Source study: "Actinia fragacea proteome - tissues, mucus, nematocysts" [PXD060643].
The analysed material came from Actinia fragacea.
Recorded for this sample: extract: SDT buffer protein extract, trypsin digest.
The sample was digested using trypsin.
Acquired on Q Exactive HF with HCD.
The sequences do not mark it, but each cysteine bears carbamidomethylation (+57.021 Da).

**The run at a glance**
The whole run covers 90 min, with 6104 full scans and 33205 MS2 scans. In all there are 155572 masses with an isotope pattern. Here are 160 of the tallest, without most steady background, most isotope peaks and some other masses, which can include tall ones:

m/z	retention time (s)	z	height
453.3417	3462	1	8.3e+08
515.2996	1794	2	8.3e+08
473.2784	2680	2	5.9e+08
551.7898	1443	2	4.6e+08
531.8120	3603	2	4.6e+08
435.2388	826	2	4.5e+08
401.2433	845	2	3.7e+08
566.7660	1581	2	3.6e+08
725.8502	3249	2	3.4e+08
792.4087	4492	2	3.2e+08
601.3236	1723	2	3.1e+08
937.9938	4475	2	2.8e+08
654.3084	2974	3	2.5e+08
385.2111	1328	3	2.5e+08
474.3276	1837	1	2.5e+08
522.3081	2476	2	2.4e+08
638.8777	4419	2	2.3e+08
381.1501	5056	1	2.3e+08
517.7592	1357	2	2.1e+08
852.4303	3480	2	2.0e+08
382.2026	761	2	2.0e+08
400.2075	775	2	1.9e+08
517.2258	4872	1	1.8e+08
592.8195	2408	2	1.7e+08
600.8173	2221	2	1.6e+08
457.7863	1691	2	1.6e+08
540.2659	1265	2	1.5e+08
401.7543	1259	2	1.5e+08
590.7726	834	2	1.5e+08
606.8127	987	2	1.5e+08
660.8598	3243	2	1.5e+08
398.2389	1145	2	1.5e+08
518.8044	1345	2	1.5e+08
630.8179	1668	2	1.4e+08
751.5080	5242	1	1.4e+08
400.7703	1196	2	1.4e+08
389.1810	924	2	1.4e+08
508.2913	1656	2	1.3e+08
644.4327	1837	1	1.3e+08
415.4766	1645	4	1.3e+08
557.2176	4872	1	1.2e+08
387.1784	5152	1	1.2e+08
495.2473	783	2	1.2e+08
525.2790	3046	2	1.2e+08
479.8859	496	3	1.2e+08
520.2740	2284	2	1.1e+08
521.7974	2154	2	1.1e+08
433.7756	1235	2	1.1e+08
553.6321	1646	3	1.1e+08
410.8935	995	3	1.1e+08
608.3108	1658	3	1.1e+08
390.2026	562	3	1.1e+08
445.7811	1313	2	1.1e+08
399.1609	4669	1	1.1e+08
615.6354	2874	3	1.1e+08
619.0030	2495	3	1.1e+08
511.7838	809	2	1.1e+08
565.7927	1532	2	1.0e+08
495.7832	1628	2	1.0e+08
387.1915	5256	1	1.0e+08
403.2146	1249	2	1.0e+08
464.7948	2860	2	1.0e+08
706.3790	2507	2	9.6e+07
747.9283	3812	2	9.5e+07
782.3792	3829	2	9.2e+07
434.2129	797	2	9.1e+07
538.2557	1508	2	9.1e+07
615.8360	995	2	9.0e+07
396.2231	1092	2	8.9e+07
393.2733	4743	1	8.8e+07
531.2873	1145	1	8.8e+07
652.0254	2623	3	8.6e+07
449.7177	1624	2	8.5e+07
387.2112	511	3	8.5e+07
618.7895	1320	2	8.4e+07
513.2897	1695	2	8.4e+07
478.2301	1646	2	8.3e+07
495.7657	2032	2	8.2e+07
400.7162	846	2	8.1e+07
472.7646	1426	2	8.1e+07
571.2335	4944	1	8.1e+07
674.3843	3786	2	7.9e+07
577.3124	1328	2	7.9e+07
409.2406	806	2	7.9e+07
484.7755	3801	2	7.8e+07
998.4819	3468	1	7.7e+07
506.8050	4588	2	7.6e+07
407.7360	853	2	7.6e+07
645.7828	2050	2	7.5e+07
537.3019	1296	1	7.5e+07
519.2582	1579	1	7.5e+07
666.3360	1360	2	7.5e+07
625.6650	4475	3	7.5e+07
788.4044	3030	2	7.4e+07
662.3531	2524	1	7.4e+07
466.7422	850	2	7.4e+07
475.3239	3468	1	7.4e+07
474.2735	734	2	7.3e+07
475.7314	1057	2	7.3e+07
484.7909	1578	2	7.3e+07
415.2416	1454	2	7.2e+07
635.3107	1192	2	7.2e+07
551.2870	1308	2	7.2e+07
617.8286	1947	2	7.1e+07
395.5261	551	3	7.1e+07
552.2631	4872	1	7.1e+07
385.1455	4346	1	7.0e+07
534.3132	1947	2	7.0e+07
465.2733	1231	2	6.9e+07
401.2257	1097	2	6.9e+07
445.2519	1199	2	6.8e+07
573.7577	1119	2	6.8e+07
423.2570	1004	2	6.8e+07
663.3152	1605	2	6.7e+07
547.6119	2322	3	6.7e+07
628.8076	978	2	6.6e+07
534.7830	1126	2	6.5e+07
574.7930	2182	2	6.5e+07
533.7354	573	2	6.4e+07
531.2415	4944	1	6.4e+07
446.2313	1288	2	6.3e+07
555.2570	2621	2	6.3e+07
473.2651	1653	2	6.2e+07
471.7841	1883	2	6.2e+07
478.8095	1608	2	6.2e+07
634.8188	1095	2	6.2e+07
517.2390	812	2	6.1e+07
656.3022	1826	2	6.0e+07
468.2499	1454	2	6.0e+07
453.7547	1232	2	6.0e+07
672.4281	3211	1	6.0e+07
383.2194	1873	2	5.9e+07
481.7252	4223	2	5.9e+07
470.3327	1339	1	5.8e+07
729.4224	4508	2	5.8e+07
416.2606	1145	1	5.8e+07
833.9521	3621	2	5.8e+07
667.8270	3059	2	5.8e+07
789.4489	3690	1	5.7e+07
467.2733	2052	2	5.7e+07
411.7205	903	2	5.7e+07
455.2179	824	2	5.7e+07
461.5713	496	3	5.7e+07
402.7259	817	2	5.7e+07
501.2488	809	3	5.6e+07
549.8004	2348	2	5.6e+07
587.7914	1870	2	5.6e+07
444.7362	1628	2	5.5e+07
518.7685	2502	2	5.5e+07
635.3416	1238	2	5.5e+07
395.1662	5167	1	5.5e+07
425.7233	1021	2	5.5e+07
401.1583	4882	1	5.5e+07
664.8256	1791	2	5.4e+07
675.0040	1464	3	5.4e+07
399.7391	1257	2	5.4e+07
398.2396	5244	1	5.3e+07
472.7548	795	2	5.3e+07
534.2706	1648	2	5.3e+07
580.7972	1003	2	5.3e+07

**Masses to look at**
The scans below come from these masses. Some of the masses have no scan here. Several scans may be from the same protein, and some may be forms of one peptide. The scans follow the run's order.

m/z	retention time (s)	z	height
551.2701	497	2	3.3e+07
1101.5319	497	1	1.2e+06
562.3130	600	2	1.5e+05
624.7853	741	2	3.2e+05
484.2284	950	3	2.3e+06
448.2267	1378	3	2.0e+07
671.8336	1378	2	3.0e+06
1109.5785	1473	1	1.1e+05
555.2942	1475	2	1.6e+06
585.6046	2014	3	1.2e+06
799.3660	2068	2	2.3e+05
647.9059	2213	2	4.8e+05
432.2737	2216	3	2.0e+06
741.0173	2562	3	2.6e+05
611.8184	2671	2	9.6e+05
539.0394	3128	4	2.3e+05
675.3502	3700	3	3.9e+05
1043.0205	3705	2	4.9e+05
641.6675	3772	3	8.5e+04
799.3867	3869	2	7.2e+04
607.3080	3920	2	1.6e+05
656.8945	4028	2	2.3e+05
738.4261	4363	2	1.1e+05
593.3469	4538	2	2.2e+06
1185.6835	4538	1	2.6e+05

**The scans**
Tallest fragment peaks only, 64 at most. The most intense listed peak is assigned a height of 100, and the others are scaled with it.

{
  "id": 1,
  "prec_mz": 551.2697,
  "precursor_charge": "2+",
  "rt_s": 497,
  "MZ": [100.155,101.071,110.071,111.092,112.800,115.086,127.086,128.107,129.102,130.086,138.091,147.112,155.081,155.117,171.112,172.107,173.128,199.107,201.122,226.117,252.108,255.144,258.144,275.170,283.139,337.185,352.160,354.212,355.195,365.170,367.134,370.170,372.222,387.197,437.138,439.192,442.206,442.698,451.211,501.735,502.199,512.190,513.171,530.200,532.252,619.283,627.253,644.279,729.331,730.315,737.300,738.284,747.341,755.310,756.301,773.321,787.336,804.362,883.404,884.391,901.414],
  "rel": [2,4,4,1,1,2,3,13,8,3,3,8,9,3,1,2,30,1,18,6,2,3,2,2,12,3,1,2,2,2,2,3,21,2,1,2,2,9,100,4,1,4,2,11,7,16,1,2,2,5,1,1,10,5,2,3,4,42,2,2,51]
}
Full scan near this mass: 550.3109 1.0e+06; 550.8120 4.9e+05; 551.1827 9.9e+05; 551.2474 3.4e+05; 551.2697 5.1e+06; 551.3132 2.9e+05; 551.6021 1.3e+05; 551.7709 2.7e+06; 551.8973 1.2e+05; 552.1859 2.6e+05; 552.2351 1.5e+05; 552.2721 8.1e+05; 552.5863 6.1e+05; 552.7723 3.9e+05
Peptide call: VTPGQSCPQK (high)
Source protein: Fructose-bisphosphate aldolase (LOC116288771, A0A6P8H7K2, Actinia tenebrosa)
Explained peaks:
y8++ 451.211
y8 901.414
y7 804.362
a2 173.128
y3 372.222
b2 201.122
y5 619.283
int(PGQ) 283.139
int(PGQSC) 530.200
y6 747.341
y8-NH3++ 442.698
int(PG) 155.081
y1 147.112
y1-H2O 129.102
y4 532.252
int(PQ) 226.117
b7 730.315
y9++ 501.735
imm Q 101.071
y7-NH3 787.336
y1-NH3 130.086
int(PG-CO) 127.086
b4-H2O 337.185
int(PGQS) 370.170
b4 355.195
y8-H2O++ 442.206
y6-H2O++ 365.170
y8-H2O 883.404
y3-H2O 354.212
y6-H2O 729.331
y8-NH3 884.391
y2 275.170
y2-NH3 258.144
int(PGQSCP) 627.253
int(TP-CO) 171.112
int(TP) 199.107

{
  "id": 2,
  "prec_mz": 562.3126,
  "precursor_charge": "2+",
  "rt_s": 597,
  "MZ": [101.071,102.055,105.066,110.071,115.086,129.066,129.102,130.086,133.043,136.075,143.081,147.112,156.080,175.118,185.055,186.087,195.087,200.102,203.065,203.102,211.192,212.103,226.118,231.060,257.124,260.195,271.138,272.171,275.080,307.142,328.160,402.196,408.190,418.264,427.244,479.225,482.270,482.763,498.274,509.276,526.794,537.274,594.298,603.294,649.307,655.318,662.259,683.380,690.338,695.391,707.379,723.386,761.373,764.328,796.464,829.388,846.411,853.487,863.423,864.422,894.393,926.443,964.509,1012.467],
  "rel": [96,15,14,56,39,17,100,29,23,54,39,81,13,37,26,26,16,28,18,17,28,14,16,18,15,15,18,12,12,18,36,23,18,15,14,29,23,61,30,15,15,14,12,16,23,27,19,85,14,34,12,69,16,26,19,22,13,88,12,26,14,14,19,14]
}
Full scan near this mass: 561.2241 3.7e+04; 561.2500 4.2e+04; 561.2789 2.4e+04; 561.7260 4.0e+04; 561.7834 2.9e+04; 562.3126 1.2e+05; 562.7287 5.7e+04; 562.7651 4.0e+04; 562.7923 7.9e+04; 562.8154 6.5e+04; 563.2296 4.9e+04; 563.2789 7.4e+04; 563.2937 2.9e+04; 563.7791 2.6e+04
Peptide call: AAQGIGHASAIK (high)
Source protein: Dehydrogenase/reductase SDR family member 6 (LOC116290964, A0A6P8HG57, Actinia tenebrosa)
Explained peaks:
y1-H2O 129.102
imm Q 101.071
y9 853.487
y7 683.380
y1 147.112
y10-NH3++ 482.763
imm H 110.071
b2 143.081
a2 115.086
b4 328.160
y1-NH3 130.086
int(AQ) 200.102
int(QG) 186.087
b10 864.422
y10-H2O++ 482.270
y8 796.464
y10-NH3 964.509
b3 271.138
int(GH) 195.087
int(AQG) 257.124
y2 260.195
y11++ 526.794
y4 418.264
y9++ 427.244
b10-H2O 846.411

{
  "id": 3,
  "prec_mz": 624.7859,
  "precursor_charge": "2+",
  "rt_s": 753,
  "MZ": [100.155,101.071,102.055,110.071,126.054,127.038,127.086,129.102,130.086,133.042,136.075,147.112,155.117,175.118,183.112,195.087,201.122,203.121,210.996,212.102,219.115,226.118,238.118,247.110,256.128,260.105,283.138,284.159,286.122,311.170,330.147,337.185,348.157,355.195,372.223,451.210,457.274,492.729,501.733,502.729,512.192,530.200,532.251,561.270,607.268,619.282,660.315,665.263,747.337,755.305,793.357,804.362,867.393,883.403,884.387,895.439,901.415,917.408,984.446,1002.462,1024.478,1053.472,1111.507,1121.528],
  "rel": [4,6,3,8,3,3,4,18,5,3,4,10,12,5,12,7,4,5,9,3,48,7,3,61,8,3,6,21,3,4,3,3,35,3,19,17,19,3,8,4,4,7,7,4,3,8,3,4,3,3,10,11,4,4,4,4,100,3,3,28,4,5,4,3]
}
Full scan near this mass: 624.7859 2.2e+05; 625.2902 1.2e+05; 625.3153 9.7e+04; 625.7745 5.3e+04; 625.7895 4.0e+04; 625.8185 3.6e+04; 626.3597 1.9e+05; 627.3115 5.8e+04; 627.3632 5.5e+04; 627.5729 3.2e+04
Compared with scan 1, the neutral mass is about 147.03 Da heavier. The peaks in common include that scan's y3, y4, y5, y6, y7, y8, y8++ and y9++. Moved by the same mass: that scan's b2 to 348.157 (b3 here).
Peptide call: M[Oxidation]VTPGQSCPQK (high)
Source protein: Fructose-bisphosphate aldolase (LOC116288771, A0A6P8H7K2, Actinia tenebrosa)
Explained peaks:
y8 901.415
b2 247.110
a2 219.115
b3 348.157
y9 1002.462
b3-CH4SO 284.159
y3 372.223
y1-H2O 129.102
y8++ 451.210
b2-CH4SO 183.112
y7 804.362
y1 147.112
int(TPG) 256.128
y9++ 501.733
y5 619.282
int(PQ) 226.118
y4 532.251
int(PGQSC) 530.200
int(PGQ) 283.138
imm Q 101.071
y1-NH3 130.086
y8-H2O 883.403
y8-NH3 884.387
int(VT) 201.122
b3-H2O 330.147
y9-H2O++ 492.729
imm C(cam) 133.042
y6 747.337
y9-H2O 984.446
int(TPG-H2O) 238.118
y3-NH3 355.195

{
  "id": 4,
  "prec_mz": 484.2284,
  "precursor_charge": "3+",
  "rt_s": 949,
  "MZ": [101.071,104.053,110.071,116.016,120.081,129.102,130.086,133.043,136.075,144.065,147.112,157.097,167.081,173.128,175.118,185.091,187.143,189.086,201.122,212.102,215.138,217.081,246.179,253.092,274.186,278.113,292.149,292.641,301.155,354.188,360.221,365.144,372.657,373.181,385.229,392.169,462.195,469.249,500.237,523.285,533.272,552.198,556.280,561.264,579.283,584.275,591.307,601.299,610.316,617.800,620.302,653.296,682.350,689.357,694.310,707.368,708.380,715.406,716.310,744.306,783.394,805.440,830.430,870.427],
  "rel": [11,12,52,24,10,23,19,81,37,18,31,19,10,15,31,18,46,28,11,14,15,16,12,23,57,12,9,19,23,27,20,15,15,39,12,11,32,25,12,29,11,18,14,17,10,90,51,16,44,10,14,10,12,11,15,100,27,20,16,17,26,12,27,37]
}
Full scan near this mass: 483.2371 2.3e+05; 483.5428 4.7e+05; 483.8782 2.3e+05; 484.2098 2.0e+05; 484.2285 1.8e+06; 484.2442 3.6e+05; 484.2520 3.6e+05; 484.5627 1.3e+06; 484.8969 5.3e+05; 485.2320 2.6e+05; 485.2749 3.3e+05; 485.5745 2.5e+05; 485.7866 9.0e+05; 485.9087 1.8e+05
Peptide call: DTRPNCPSYNVK (high)
Source protein: Hemicentin-1-like (LOC116296164, A0A6P8I5H0, Actinia tenebrosa)
Explained peaks:
y6 707.368
b5 584.275
imm C(cam) 133.043
y5 610.316
b3 373.181
imm Y 136.075
int(PSYN) 462.195
y1 147.112
y4 523.285
a2 189.086
y6++ 354.188
int(TRPN) 469.249
y1-H2O 129.102
y3 360.221
b5++ 292.641
y1-NH3 130.086
int(PSYNV) 561.264
b6 744.306
b2 217.081
a6 716.310
int(SYN) 365.144
b6++ 372.657
a5 556.280
y2 246.179
y6-H2O 689.357
y10++ 617.800

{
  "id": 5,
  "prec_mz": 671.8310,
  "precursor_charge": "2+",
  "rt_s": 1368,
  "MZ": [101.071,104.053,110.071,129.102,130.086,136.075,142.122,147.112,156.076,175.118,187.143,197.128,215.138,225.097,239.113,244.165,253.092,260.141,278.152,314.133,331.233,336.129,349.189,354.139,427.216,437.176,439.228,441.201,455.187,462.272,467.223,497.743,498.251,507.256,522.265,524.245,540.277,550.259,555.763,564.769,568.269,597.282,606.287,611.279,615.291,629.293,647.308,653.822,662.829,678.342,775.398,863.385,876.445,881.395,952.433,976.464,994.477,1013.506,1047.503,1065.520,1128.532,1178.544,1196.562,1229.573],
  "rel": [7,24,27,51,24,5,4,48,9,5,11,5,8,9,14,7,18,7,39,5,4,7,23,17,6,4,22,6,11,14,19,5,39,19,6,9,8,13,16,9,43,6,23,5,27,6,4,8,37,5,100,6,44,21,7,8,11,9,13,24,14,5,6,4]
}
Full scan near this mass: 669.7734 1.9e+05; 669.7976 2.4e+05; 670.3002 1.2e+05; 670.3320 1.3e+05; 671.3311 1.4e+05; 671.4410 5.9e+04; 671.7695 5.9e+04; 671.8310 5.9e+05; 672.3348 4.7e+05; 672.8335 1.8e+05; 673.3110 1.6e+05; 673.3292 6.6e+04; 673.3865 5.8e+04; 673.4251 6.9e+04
Peptide call: ITDHTPSELAMK (fairly high)
Source protein: Fructose-bisphosphate aldolase (LOC116288771, A0A6P8H7K2, Actinia tenebrosa)
Explained peaks:
y7 775.398
y1-H2O 129.102
y1 147.112
y8 876.445
b5 568.269
y9-H2O++ 498.251
y2 278.152
parent-H2O++ 662.829
y11++ 615.291
imm H 110.071
b10 1065.520
y1-NH3 130.086
imm M 104.053
y11-H2O++ 606.287
y3 349.189
a4 439.228
b8 881.395
y9++ 507.256
b4 467.223
int(DH) 253.092
int(TDH) 354.139
y10-H2O++ 555.763
y10 1128.532
int(HT) 239.113
y4 462.272
b10-H2O 1047.503
b5-H2O 550.259
int(TDHT) 455.187
a2 187.143
b9 994.477
int(DH-CO) 225.097
y9 1013.506
y10++ 564.769
b2 215.138
b9-H2O 976.464
a5 540.277
y2-H2O 260.141
int(TDH-H2O) 336.129
b8++ 441.201
int(PSELAM) 629.293
int(PSEL) 427.216
b8-H2O 863.385
b11 1196.562
b11-H2O 1178.544
b9++ 497.743
y6 678.342
int(PSE) 314.133
b2-H2O 197.128
b6-H2O 647.308
y11 1229.573

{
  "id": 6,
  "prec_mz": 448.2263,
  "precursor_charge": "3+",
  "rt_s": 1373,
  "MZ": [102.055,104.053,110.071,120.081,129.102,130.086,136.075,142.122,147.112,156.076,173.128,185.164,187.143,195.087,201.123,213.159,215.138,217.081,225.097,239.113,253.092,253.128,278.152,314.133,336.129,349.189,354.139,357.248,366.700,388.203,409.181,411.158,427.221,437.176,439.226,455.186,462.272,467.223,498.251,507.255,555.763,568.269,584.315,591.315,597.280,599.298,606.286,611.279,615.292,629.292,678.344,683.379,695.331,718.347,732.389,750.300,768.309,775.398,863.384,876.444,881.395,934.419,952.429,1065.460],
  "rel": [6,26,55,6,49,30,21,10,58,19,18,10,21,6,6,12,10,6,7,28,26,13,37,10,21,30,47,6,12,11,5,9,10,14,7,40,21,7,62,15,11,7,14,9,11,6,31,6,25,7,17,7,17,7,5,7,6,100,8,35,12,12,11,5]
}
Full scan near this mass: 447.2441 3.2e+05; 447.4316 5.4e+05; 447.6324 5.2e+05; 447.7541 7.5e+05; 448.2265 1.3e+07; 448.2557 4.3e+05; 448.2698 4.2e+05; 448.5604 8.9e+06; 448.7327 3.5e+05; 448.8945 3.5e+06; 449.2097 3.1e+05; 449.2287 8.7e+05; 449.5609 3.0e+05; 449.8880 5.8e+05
Same neutral mass as scan 5, in a different charge state and at about the same time. The peaks in common include scan 5's y2, y3, y4, y6, y7, y8, y9++ and y11++.
Peptide call: ITDHTPSELAMK (high)
Source protein: Fructose-bisphosphate aldolase (LOC116288771, A0A6P8H7K2, Actinia tenebrosa)
Explained peaks:
y7 775.398
y9-H2O++ 498.251
y1 147.112
imm H 110.071
y1-H2O 129.102
int(TDH) 354.139
int(TDHT) 455.186
y2 278.152
y8 876.444
y11-H2O++ 606.286
y1-NH3 130.086
y3 349.189
int(HT) 239.113
int(DH) 253.092
imm M 104.053
y11++ 615.292
y4 462.272
int(TDH-H2O) 336.129
a2 187.143
y6 678.344
y9++ 507.255
b8 881.395
y7++ 388.203
y10-H2O++ 555.763
b2 215.138
int(PSE) 314.133
y5 591.315
b8-H2O 863.384
int(DH-CO) 225.097
a4 439.226
b4 467.223
int(PSELAM) 629.292
b5 568.269
imm E 102.055
int(TD) 217.081

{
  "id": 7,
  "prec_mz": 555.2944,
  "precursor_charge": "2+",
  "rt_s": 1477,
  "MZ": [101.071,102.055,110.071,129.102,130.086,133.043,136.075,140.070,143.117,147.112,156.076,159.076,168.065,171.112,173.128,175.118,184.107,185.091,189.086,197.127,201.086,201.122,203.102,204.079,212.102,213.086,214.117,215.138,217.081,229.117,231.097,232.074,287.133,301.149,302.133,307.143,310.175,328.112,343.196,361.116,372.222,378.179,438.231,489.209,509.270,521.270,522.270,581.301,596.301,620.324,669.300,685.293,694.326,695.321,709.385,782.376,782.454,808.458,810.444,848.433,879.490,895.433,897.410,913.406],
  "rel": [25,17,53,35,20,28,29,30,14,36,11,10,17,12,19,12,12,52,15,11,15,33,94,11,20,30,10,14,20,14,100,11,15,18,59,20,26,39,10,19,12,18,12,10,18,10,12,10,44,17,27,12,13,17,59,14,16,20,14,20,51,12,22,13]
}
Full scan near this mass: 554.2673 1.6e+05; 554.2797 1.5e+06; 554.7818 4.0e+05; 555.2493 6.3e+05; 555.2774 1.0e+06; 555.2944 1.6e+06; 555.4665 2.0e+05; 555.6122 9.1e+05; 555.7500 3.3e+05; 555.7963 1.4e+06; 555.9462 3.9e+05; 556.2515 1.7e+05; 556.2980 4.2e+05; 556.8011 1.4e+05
Peptide call: TEAVLSAQYK (high)
Source protein: Fructose-bisphosphate aldolase (LOC116288771, A0A6P8H7K2, Actinia tenebrosa)
Explained peaks:
b2 231.097
a2 203.102
b3 302.133
y6 709.385
y8 879.490
y5 596.301
y1 147.112
y1-H2O 129.102
b2-H2O 213.086
imm Y 136.075
y2 310.175
imm Q 101.071
y7 808.458
y1-NH3 130.086
y4 509.270
imm E 102.055
int(SAQ) 287.133
y3 438.231

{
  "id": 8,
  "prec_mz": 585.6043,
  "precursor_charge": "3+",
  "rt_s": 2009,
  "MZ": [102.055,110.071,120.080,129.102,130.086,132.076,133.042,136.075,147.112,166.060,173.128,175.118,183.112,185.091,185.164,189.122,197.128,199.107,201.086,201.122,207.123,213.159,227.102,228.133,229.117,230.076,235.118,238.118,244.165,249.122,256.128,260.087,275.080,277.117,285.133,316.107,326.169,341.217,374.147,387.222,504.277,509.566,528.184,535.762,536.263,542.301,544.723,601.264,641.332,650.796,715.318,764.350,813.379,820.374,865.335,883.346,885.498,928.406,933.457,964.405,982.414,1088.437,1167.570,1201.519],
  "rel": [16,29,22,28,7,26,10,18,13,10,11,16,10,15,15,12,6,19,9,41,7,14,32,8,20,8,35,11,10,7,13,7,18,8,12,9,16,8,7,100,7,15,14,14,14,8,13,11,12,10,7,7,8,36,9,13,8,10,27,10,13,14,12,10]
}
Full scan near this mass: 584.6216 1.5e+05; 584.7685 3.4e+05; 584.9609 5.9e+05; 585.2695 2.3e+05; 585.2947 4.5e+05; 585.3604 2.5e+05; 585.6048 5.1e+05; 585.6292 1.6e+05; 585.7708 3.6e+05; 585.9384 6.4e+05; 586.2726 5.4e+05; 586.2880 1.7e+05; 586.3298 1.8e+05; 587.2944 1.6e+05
Peptide call: VEPEVLCDGDHSLER (high)
Source protein: Fructose-bisphosphate aldolase (LOC116288771, A0A6P8H7K2, Actinia tenebrosa)
Explained peaks:
a2 201.122
imm H 110.071
b2 229.117
y1 175.118
imm E 102.055
b3 326.169
y13+++ 509.566
b5-H2O 536.263
y9 1088.437
y9++ 544.723
y5 641.332
y10++ 601.264
imm C(cam) 133.042
y8 928.406
y11++ 650.796
y10 1201.519
y7 813.379
y4 504.277
y12++ 715.318

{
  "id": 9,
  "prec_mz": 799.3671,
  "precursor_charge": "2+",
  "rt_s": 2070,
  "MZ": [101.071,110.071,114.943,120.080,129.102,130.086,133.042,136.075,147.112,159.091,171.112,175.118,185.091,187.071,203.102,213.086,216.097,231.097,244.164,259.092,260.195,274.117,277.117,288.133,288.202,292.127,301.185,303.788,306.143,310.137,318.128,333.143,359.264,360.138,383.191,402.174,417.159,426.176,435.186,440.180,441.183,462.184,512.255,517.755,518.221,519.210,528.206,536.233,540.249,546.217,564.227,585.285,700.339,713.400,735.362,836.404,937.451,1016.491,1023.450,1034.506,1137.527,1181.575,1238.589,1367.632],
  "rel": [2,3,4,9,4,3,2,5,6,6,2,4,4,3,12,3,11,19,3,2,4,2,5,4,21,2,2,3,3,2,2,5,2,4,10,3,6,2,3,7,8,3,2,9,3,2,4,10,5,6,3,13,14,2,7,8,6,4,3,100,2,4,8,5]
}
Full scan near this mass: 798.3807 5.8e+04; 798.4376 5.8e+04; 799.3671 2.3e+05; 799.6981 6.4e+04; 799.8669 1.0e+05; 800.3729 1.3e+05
Peptide call: TEEGFPTTGSSTDLR (high)
Source protein: NADH-ubiquinone oxidoreductase 75 kDa subunit, mitochondrial (LOC116299210, A0A6P8I6V2, Actinia tenebrosa)
Explained peaks:
y10 1034.506
y2 288.202
b2 231.097
a2 203.102
a5 536.233
imm F 120.080
y10++ 517.755
y8 836.404
y12 1238.589
y7 735.362
b5-H2O 546.217
y9 937.451
b4 417.159
y13 1367.632
y1 175.118
y10-H2O 1016.491
y11 1181.575
b3 360.138
b5 564.227
int(EG) 187.071
b2-H2O 213.086
int(EE) 259.092

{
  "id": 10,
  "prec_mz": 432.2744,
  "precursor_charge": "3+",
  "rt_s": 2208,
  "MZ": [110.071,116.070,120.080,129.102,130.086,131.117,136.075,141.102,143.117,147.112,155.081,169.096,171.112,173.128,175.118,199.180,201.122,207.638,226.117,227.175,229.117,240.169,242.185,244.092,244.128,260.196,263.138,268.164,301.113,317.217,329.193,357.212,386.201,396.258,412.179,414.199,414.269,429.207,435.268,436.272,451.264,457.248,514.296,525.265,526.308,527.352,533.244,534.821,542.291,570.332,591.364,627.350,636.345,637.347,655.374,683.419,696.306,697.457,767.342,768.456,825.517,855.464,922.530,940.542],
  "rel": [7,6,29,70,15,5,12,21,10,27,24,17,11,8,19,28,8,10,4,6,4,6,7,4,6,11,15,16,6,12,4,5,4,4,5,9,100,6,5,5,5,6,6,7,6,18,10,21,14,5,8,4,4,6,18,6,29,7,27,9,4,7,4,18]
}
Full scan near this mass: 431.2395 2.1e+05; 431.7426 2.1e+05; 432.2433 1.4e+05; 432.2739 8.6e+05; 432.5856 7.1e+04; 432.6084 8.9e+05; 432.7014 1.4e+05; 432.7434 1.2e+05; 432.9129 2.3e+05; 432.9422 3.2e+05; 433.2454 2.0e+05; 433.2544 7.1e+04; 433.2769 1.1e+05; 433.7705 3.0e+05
Peptide call: IIKDQGIIPGIK (high)
Source protein: Fructose-bisphosphate aldolase (LOC116288771, A0A6P8H7K2, Actinia tenebrosa)
Explained peaks:
y4 414.269
y1-H2O 129.102
a2 199.180
y1 147.112
y10++ 534.821
y5 527.352
y9 940.542
b6 655.374
int(IPG) 268.164
y1-NH3 130.086
y3 317.217
y2 260.196
y4++ 207.638
int(DQGI) 414.199
b7 768.456
y11++ 591.364
y2-H2O 242.185
y7 697.457
int(DQG) 301.113
y10-NH3++ 526.308
int(KDQG) 429.207
b2 227.175
int(IKD) 357.212
y4-H2O 396.258
y8 825.517
y9-H2O 922.530

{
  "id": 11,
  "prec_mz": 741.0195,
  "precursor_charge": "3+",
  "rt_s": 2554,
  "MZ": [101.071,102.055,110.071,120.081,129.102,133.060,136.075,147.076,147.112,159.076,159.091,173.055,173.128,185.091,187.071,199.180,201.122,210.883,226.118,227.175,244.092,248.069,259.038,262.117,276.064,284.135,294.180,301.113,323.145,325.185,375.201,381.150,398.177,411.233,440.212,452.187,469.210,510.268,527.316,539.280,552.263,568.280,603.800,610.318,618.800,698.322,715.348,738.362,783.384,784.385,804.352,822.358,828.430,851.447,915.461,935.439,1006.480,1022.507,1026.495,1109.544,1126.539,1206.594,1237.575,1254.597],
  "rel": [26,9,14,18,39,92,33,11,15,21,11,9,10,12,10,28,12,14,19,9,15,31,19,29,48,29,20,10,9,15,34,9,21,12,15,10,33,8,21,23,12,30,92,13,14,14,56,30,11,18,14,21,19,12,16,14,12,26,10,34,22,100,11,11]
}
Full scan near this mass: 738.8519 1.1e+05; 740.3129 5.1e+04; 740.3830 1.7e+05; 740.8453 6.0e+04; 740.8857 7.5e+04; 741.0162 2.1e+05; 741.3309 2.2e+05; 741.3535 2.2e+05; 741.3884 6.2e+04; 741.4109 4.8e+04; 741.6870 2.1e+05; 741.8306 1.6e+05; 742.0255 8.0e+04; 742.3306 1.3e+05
Peptide call: GEYKGEASLAGDQSLFVANHQ (high)
Source protein: Fructose-bisphosphate aldolase (LOC116288771, A0A6P8H7K2, Actinia tenebrosa)
Explained peaks:
y6 715.348
imm Y 136.075
y4 469.210
y5 568.280
y2 284.135
imm Q 101.071
b8 822.358
a2 159.076
y3 398.177
y7 828.430
imm F 120.081
y8 915.461
int(AGD) 244.092
b8-H2O 804.352
b9 935.439
imm H 110.071
y6-NH3 698.322
b10 1006.480
y1 147.076
b2 187.071
y4-NH3 452.187
int(GDQ) 301.113
y9-NH3 1026.495
imm E 102.055
y3-NH3 381.150
int(ANH) 323.145

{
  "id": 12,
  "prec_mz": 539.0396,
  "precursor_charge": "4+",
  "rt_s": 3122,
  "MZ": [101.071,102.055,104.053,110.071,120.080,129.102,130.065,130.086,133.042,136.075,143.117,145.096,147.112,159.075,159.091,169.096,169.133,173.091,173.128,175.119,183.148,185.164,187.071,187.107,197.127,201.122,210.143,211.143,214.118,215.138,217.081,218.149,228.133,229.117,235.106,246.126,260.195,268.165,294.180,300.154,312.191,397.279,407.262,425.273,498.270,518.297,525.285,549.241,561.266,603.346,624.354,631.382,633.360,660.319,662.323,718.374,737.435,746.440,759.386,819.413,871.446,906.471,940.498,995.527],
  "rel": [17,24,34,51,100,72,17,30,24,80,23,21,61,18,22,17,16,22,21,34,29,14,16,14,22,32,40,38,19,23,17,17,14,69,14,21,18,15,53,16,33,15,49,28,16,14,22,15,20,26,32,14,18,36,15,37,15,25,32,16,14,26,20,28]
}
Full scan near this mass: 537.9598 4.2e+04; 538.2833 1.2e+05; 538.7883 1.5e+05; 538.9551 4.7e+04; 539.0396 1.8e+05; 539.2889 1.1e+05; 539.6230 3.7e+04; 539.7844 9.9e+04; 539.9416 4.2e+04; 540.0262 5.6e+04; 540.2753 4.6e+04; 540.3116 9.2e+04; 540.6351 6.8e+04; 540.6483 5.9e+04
Peptide call: KTDSIDVLDAVGSNIVVNHR as its M+1 isotope (fairly high)
Source protein: NADH-ubiquinone oxidoreductase 75 kDa subunit, mitochondrial (LOC116299210, A0A6P8I6V2, Actinia tenebrosa)
Explained peaks:
imm H 110.071
b6 660.319
y1 175.119
b7 759.386
y5 624.354
y9 995.527
y4 525.285
b3++ 173.091
y9++ 498.270
y6 737.435

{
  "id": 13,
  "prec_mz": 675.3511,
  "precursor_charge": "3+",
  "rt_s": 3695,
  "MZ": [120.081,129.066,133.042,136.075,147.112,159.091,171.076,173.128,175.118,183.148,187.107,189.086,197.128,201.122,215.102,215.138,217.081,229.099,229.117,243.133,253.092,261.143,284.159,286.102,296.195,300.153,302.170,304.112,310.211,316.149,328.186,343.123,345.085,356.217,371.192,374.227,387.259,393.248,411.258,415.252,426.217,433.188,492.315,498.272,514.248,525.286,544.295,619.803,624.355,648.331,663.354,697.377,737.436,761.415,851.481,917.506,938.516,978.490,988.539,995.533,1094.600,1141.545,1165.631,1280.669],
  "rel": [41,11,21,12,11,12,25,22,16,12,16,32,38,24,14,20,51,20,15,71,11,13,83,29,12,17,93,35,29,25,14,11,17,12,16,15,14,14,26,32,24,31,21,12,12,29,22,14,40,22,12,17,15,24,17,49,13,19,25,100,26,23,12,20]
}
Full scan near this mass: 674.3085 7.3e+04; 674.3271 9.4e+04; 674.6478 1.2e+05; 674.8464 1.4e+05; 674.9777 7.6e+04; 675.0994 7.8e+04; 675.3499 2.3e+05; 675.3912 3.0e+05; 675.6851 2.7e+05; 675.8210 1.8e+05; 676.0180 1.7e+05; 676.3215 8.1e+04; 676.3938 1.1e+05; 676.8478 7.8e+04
Peptide call: TDSIDVLDAVGSNIVVNHR (high)
Source protein: NADH-ubiquinone oxidoreductase 75 kDa subunit, mitochondrial (LOC116299210, A0A6P8I6V2, Actinia tenebrosa)
Explained peaks:
y9 995.533
b2 217.081
y5 624.355
b3 304.112
a2 189.086
y4 525.286
b3-H2O 286.102
y10 1094.600
int(DSI) 316.149
y3 426.217
y12 1280.669
y13++ 697.377
y7 851.481
int(LDA) 300.153
y1 175.118
y6 737.436
int(IDV) 328.186
y8 938.516
y11 1165.631
y9++ 498.272

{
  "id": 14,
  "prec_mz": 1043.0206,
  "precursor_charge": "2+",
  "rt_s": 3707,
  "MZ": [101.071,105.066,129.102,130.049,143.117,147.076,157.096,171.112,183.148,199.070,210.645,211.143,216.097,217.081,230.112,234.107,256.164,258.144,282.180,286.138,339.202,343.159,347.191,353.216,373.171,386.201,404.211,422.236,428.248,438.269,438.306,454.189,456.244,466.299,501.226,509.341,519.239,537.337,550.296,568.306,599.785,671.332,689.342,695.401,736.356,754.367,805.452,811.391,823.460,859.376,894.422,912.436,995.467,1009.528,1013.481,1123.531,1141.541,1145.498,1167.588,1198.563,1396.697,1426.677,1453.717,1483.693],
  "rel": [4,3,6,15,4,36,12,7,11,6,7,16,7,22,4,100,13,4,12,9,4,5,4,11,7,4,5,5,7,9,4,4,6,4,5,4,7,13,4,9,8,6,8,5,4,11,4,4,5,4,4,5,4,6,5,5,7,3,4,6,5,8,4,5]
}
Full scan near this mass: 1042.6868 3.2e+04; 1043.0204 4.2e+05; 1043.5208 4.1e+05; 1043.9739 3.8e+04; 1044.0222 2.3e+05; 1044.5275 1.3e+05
Peptide call: GVVPLAGTQGEGTTQGLDGLSQ (high)
Source protein: Fructose-bisphosphate aldolase (LOC116288771, A0A6P8H7K2, Actinia tenebrosa)
Explained peaks:
y2 234.107
y1 147.076
y2-NH3 217.081
int(PL) 211.143
y1-NH3 130.049
b6 537.337
b3 256.164
int(PLA) 282.180
b2 157.096
b4 353.216
int(PL-CO) 183.148
int(GLD) 286.138
int(PLAGTQ) 568.306
y7 689.342
y2-H2O 216.097
int(GL) 171.112
int(DGLS) 373.171
y5 519.239
b11 1009.528
y7-H2O 671.332
a2 129.102
b15 1396.697
y4 404.211
b9 823.460
y5-H2O 501.226
b8 695.401
int(GLDG) 343.159
int(GLS) 258.144
b5 466.299
b9-H2O 805.452
y3 347.191
a6 509.341
int(PLAG) 339.202
y4-H2O 386.201
int(GL-CO) 143.117
imm Q 101.071
a5 438.306
b16 1453.717
int(TQ) 230.112
b13 1167.588

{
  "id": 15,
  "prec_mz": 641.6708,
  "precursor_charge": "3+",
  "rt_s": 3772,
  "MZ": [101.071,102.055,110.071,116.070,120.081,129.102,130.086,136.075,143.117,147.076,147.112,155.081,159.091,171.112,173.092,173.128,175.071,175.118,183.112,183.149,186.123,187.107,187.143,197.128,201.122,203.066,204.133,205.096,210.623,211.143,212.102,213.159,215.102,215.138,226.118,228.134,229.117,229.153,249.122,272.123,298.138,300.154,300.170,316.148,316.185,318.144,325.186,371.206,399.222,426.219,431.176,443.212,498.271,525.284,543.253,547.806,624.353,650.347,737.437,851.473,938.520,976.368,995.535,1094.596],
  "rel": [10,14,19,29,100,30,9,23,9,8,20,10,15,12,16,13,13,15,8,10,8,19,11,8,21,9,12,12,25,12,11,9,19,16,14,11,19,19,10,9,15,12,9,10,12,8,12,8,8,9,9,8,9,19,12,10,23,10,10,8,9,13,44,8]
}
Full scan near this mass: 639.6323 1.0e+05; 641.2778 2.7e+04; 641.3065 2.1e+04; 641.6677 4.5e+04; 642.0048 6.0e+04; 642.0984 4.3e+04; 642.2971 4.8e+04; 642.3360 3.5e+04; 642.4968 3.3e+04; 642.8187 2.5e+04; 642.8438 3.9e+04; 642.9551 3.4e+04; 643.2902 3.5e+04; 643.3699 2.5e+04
Against scan 13, the neutral mass is about 101.04 Da lighter. The peaks in common include scan 13's y4, y5, y6, y7, y8, y9, y9++ and y10. Shifted by that mass: scan 13's b3 to 203.066 (b2 here).
Peptide call: DSIDVLDAVGSNIVVNHR (high)
Source protein: NADH-ubiquinone oxidoreductase 75 kDa subunit, mitochondrial (LOC116299210, A0A6P8I6V2, Actinia tenebrosa)
Explained peaks:
y9 995.535
y5 624.353
imm H 110.071
y4 525.284
y1 175.118
b3-H2O 298.138
a2 175.071
int(LDA) 300.154
int(AVG) 228.134
y10++ 547.806
b3 316.148
y6 737.437
b2 203.066
y9++ 498.271
b4 431.176
y8 938.520
y3 426.219
y10 1094.596
y7 851.473
int(DVLD) 443.212
int(VLDA) 399.222

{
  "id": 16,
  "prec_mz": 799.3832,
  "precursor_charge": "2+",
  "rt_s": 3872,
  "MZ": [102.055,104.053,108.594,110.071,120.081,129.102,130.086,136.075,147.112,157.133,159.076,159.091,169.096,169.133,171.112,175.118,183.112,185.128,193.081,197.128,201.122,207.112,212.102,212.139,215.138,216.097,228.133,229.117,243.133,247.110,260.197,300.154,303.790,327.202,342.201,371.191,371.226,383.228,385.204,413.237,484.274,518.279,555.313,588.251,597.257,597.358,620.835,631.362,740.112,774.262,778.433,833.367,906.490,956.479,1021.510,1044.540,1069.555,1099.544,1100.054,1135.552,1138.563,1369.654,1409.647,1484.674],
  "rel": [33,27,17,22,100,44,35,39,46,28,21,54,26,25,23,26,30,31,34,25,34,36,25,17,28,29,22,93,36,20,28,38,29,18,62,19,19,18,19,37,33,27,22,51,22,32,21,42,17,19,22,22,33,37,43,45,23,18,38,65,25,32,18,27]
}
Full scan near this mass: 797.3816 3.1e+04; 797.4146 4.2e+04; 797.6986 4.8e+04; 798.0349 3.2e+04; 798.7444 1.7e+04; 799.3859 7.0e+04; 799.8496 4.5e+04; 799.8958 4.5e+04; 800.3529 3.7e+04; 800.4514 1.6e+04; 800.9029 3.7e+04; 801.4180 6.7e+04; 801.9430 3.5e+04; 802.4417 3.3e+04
Peptide call: IDSFNDQFLEEIK (fairly high)
Source protein: Synaptonemal complex protein 2-like (LOC116296878, A0A6P8I727, Actinia tenebrosa)
Explained peaks:
imm F 120.081
b2 229.117
y9 1135.552
y1 147.112
y1-H2O 129.102
y8 1021.510
y5 631.362
y1-NH3 130.086
a2 201.122
imm E 102.055
y7 906.490
y11 1369.654
y2 260.197
y4 518.279
y12 1484.674
y6 778.433
y3-H2O 371.226

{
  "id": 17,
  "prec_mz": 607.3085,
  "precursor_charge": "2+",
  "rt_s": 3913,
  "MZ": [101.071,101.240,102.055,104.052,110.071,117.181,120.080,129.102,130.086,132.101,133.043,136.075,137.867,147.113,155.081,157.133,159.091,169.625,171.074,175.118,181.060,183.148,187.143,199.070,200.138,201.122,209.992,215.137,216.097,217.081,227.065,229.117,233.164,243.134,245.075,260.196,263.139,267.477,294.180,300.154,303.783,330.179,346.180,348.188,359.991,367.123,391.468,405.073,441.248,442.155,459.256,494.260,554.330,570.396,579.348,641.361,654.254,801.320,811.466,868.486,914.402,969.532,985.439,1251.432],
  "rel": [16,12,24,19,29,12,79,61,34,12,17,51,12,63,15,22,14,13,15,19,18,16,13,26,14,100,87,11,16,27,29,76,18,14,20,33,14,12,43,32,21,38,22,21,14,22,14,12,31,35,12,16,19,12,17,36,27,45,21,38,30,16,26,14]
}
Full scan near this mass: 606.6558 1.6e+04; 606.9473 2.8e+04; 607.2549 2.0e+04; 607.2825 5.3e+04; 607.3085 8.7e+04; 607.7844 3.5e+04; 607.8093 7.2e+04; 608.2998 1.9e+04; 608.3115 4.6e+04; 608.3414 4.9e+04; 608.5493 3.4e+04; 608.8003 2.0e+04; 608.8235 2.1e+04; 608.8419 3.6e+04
Peptide call: EDTGGLSLFFK (high)
Source protein: Hemicentin-1-like (LOC116296164, A0A6P8I5H0, Actinia tenebrosa)
Explained peaks:
imm F 120.080
y1 147.113
y1-H2O 129.102
y2 294.180
int(SLF-H2O) 330.179
y8 868.486
y5 641.361
b5-H2O 442.155
y1-NH3 130.086
y3 441.248
b2-H2O 227.065
a2 217.081
a1 102.055
y7 811.466
int(SLF) 348.188
b2 245.075
y4 554.330
int(TGG) 216.097
y9 969.532

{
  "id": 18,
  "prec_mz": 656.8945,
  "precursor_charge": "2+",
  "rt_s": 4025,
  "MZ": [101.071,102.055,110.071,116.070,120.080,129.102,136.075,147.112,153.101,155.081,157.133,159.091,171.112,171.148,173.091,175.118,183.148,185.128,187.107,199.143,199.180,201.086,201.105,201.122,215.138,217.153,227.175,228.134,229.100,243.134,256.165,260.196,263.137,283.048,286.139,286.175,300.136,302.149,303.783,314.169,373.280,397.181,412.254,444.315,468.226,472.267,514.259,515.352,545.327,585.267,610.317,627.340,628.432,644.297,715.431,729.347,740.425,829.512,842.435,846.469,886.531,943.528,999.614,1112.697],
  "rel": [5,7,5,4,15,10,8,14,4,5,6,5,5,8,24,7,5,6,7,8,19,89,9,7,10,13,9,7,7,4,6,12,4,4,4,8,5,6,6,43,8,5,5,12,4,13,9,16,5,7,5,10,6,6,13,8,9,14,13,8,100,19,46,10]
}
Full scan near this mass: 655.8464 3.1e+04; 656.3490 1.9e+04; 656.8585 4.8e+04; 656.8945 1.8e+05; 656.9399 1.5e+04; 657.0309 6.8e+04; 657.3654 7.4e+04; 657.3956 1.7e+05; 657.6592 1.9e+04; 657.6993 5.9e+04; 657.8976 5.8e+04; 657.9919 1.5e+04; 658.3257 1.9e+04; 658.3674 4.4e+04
Peptide call: AEILGSNIAALLK (high)
Source protein: Sorting nexin-4-like (LOC116301336, A0A6P8II71, Actinia tenebrosa)
Explained peaks:
y9 886.531
b2 201.086
y10 999.614
b3 314.169
a2 173.091
int(IL-CO) 199.180
y5 515.352
y1 147.112
y8 829.512
y2 260.196
y4 444.315
y1-H2O 129.102
y11 1112.697
int(EI-CO) 215.138
int(IL) 227.175
a3 286.175
y3 373.280
int(NI) 228.134
imm E 102.055
int(IA-CO) 157.133
y6 628.432
int(IAA) 256.165
int(IA) 185.128
int(LG) 171.112
int(EI) 243.134

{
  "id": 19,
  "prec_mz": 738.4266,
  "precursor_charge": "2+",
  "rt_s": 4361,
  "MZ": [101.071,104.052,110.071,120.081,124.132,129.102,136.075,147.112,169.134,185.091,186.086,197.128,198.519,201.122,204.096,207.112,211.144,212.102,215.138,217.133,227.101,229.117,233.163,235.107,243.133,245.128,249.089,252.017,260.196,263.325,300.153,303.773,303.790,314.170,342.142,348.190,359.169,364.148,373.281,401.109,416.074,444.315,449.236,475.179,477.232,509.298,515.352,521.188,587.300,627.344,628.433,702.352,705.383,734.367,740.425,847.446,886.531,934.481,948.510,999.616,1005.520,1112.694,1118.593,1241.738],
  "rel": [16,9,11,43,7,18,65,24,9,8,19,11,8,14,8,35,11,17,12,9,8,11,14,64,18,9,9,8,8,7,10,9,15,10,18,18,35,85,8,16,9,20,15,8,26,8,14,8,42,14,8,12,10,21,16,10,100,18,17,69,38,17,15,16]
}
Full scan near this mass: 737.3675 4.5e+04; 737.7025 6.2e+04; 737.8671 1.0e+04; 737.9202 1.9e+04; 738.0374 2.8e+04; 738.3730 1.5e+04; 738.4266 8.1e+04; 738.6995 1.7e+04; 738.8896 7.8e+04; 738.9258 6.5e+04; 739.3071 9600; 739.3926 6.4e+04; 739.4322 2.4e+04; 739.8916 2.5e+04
Compared with scan 18, the neutral mass is about 163.06 Da heavier. Recurring here: that scan's y2, y3, y4, y5, y6, y9, y10 and y11. Shifted by that mass: that scan's b2 to 364.148 (b3 here), b3 to 477.232 (b4 here).
Peptide call: YAEILGSNIAALLK (high)
Source protein: Sorting nexin-4-like (LOC116301336, A0A6P8II71, Actinia tenebrosa)
Explained peaks:
y9 886.531
b3 364.148
y10 999.616
imm Y 136.075
b2 235.107
a2 207.112
b4 477.232
y1 147.112
b7 734.367
y4 444.315
y1-H2O 129.102
int(EI) 243.133
y11 1112.694
y12 1241.738
a4 449.236
y5 515.352
int(EI-CO) 215.138
int(AEI) 314.170
y6 628.433
y2 260.196
y3 373.281

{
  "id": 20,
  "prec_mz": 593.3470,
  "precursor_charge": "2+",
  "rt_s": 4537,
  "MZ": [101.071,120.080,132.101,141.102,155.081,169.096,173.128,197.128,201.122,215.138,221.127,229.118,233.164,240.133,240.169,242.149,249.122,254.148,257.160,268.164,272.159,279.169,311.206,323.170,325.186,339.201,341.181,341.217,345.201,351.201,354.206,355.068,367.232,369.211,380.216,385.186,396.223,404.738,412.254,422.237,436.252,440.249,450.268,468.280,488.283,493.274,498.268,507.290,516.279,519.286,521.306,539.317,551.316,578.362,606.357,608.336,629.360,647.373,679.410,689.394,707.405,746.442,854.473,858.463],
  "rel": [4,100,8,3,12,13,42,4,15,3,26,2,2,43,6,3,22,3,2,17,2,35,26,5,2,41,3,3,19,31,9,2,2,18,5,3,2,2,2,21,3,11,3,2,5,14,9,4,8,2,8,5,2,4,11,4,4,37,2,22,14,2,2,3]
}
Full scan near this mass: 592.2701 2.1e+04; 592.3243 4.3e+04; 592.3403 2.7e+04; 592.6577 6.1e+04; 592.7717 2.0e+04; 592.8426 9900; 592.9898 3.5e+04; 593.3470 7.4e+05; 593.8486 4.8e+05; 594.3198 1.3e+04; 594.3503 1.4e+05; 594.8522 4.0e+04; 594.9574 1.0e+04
Peptide call: TVPAAVPGITFL (high)
Source protein: Fructose-bisphosphate aldolase (LOC116288771, A0A6P8H7K2, Actinia tenebrosa)
Explained peaks:
imm F 120.080
int(PAA) 240.133
a2 173.128
int(VPAA) 339.201
y6 647.373
y2 279.169
b4-H2O 351.201
int(TF-CO) 221.127
int(TF) 249.122
b5-H2O 422.237
b4 369.211
int(VPA) 268.164
b2 201.122
int(PAAVPG) 493.274
int(PA) 169.096
int(PG) 155.081
b5 440.249
y1 132.101
int(PGITF) 516.279
b6-H2O 521.306
y3 380.216
b6 539.317
int(VP) 197.128
y6-H2O 629.360
int(VPG) 254.148
a4 341.217
int(PAAVP) 436.252
int(AAV) 242.149
int(PA-CO) 141.102
int(IT) 215.138
int(AVPG) 325.186
y7 746.442
int(GIT) 272.159
int(VPGI) 367.232
a5 412.254

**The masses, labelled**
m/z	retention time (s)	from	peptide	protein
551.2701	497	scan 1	VTPGQSCPQK	Fructose-bisphosphate aldolase (A0A6P8H7K2)
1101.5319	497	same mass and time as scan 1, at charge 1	VTPGQSCPQK	Fructose-bisphosphate aldolase (A0A6P8H7K2)
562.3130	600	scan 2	AAQGIGHASAIK	Dehydrogenase/reductase SDR family member 6 (A0A6P8HG57)
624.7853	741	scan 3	M[Oxidation]VTPGQSCPQK	Fructose-bisphosphate aldolase (A0A6P8H7K2)
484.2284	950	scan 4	DTRPNCPSYNVK	Hemicentin-1-like (A0A6P8I5H0)
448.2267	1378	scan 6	ITDHTPSELAMK	Fructose-bisphosphate aldolase (A0A6P8H7K2)
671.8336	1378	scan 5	ITDHTPSELAMK	Fructose-bisphosphate aldolase (A0A6P8H7K2)
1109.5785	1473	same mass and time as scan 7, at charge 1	TEAVLSAQYK	Fructose-bisphosphate aldolase (A0A6P8H7K2)
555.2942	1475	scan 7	TEAVLSAQYK	Fructose-bisphosphate aldolase (A0A6P8H7K2)
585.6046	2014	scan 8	VEPEVLCDGDHSLER	Fructose-bisphosphate aldolase (A0A6P8H7K2)
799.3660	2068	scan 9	TEEGFPTTGSSTDLR	NADH-ubiquinone oxidoreductase 75 kDa subunit, mitochondrial (A0A6P8I6V2)
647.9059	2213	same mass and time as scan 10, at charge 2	IIKDQGIIPGIK	Fructose-bisphosphate aldolase (A0A6P8H7K2)
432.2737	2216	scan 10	IIKDQGIIPGIK	Fructose-bisphosphate aldolase (A0A6P8H7K2)
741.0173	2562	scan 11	GEYKGEASLAGDQSLFVANHQ	Fructose-bisphosphate aldolase (A0A6P8H7K2)
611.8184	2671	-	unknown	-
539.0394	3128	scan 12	KTDSIDVLDAVGSNIVVNHR as its M+1 isotope	NADH-ubiquinone oxidoreductase 75 kDa subunit, mitochondrial (A0A6P8I6V2)
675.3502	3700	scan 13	TDSIDVLDAVGSNIVVNHR	NADH-ubiquinone oxidoreductase 75 kDa subunit, mitochondrial (A0A6P8I6V2)
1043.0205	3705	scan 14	GVVPLAGTQGEGTTQGLDGLSQ	Fructose-bisphosphate aldolase (A0A6P8H7K2)
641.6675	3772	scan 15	DSIDVLDAVGSNIVVNHR	NADH-ubiquinone oxidoreductase 75 kDa subunit, mitochondrial (A0A6P8I6V2)
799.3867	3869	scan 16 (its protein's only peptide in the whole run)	IDSFNDQFLEEIK	Synaptonemal complex protein 2-like (A0A6P8I727) (rests on one peptide)
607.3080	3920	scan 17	EDTGGLSLFFK	Hemicentin-1-like (A0A6P8I5H0)
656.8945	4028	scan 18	AEILGSNIAALLK	Sorting nexin-4-like (A0A6P8II71)
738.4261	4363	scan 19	YAEILGSNIAALLK	Sorting nexin-4-like (A0A6P8II71)
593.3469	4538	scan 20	TVPAAVPGITFL	Fructose-bisphosphate aldolase (A0A6P8H7K2)
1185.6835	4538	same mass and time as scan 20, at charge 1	TVPAAVPGITFL	Fructose-bisphosphate aldolase (A0A6P8H7K2)

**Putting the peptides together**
- Scans 1, 3, 5, 6, 7, 8, 10, 11, 14 and 20: 9 peptides of Fructose-bisphosphate aldolase (LOC116288771, A0A6P8H7K2, Actinia tenebrosa). These scans cover residues 94-105, 109-130, 151-162, 184-198, 203-212, 230-240, 257-268 and 338-358 of its 359 residues.
- Scans 4 and 17: 2 peptides of Hemicentin-1-like (LOC116296164, A0A6P8I5H0, Actinia tenebrosa). These scans cover residues 141-152 and 552-562 of its 894 residues.
- Scans 9, 12, 13 and 15: 4 peptides of NADH-ubiquinone oxidoreductase 75 kDa subunit, mitochondrial (LOC116299210, A0A6P8I6V2, Actinia tenebrosa). These scans cover residues 232-251 and 353-367 of its 671 residues.
- Scans 18 and 19: 2 peptides of Sorting nexin-4-like (LOC116301336, A0A6P8II71, Actinia tenebrosa). These scans cover residues 190-203 of its 426 residues.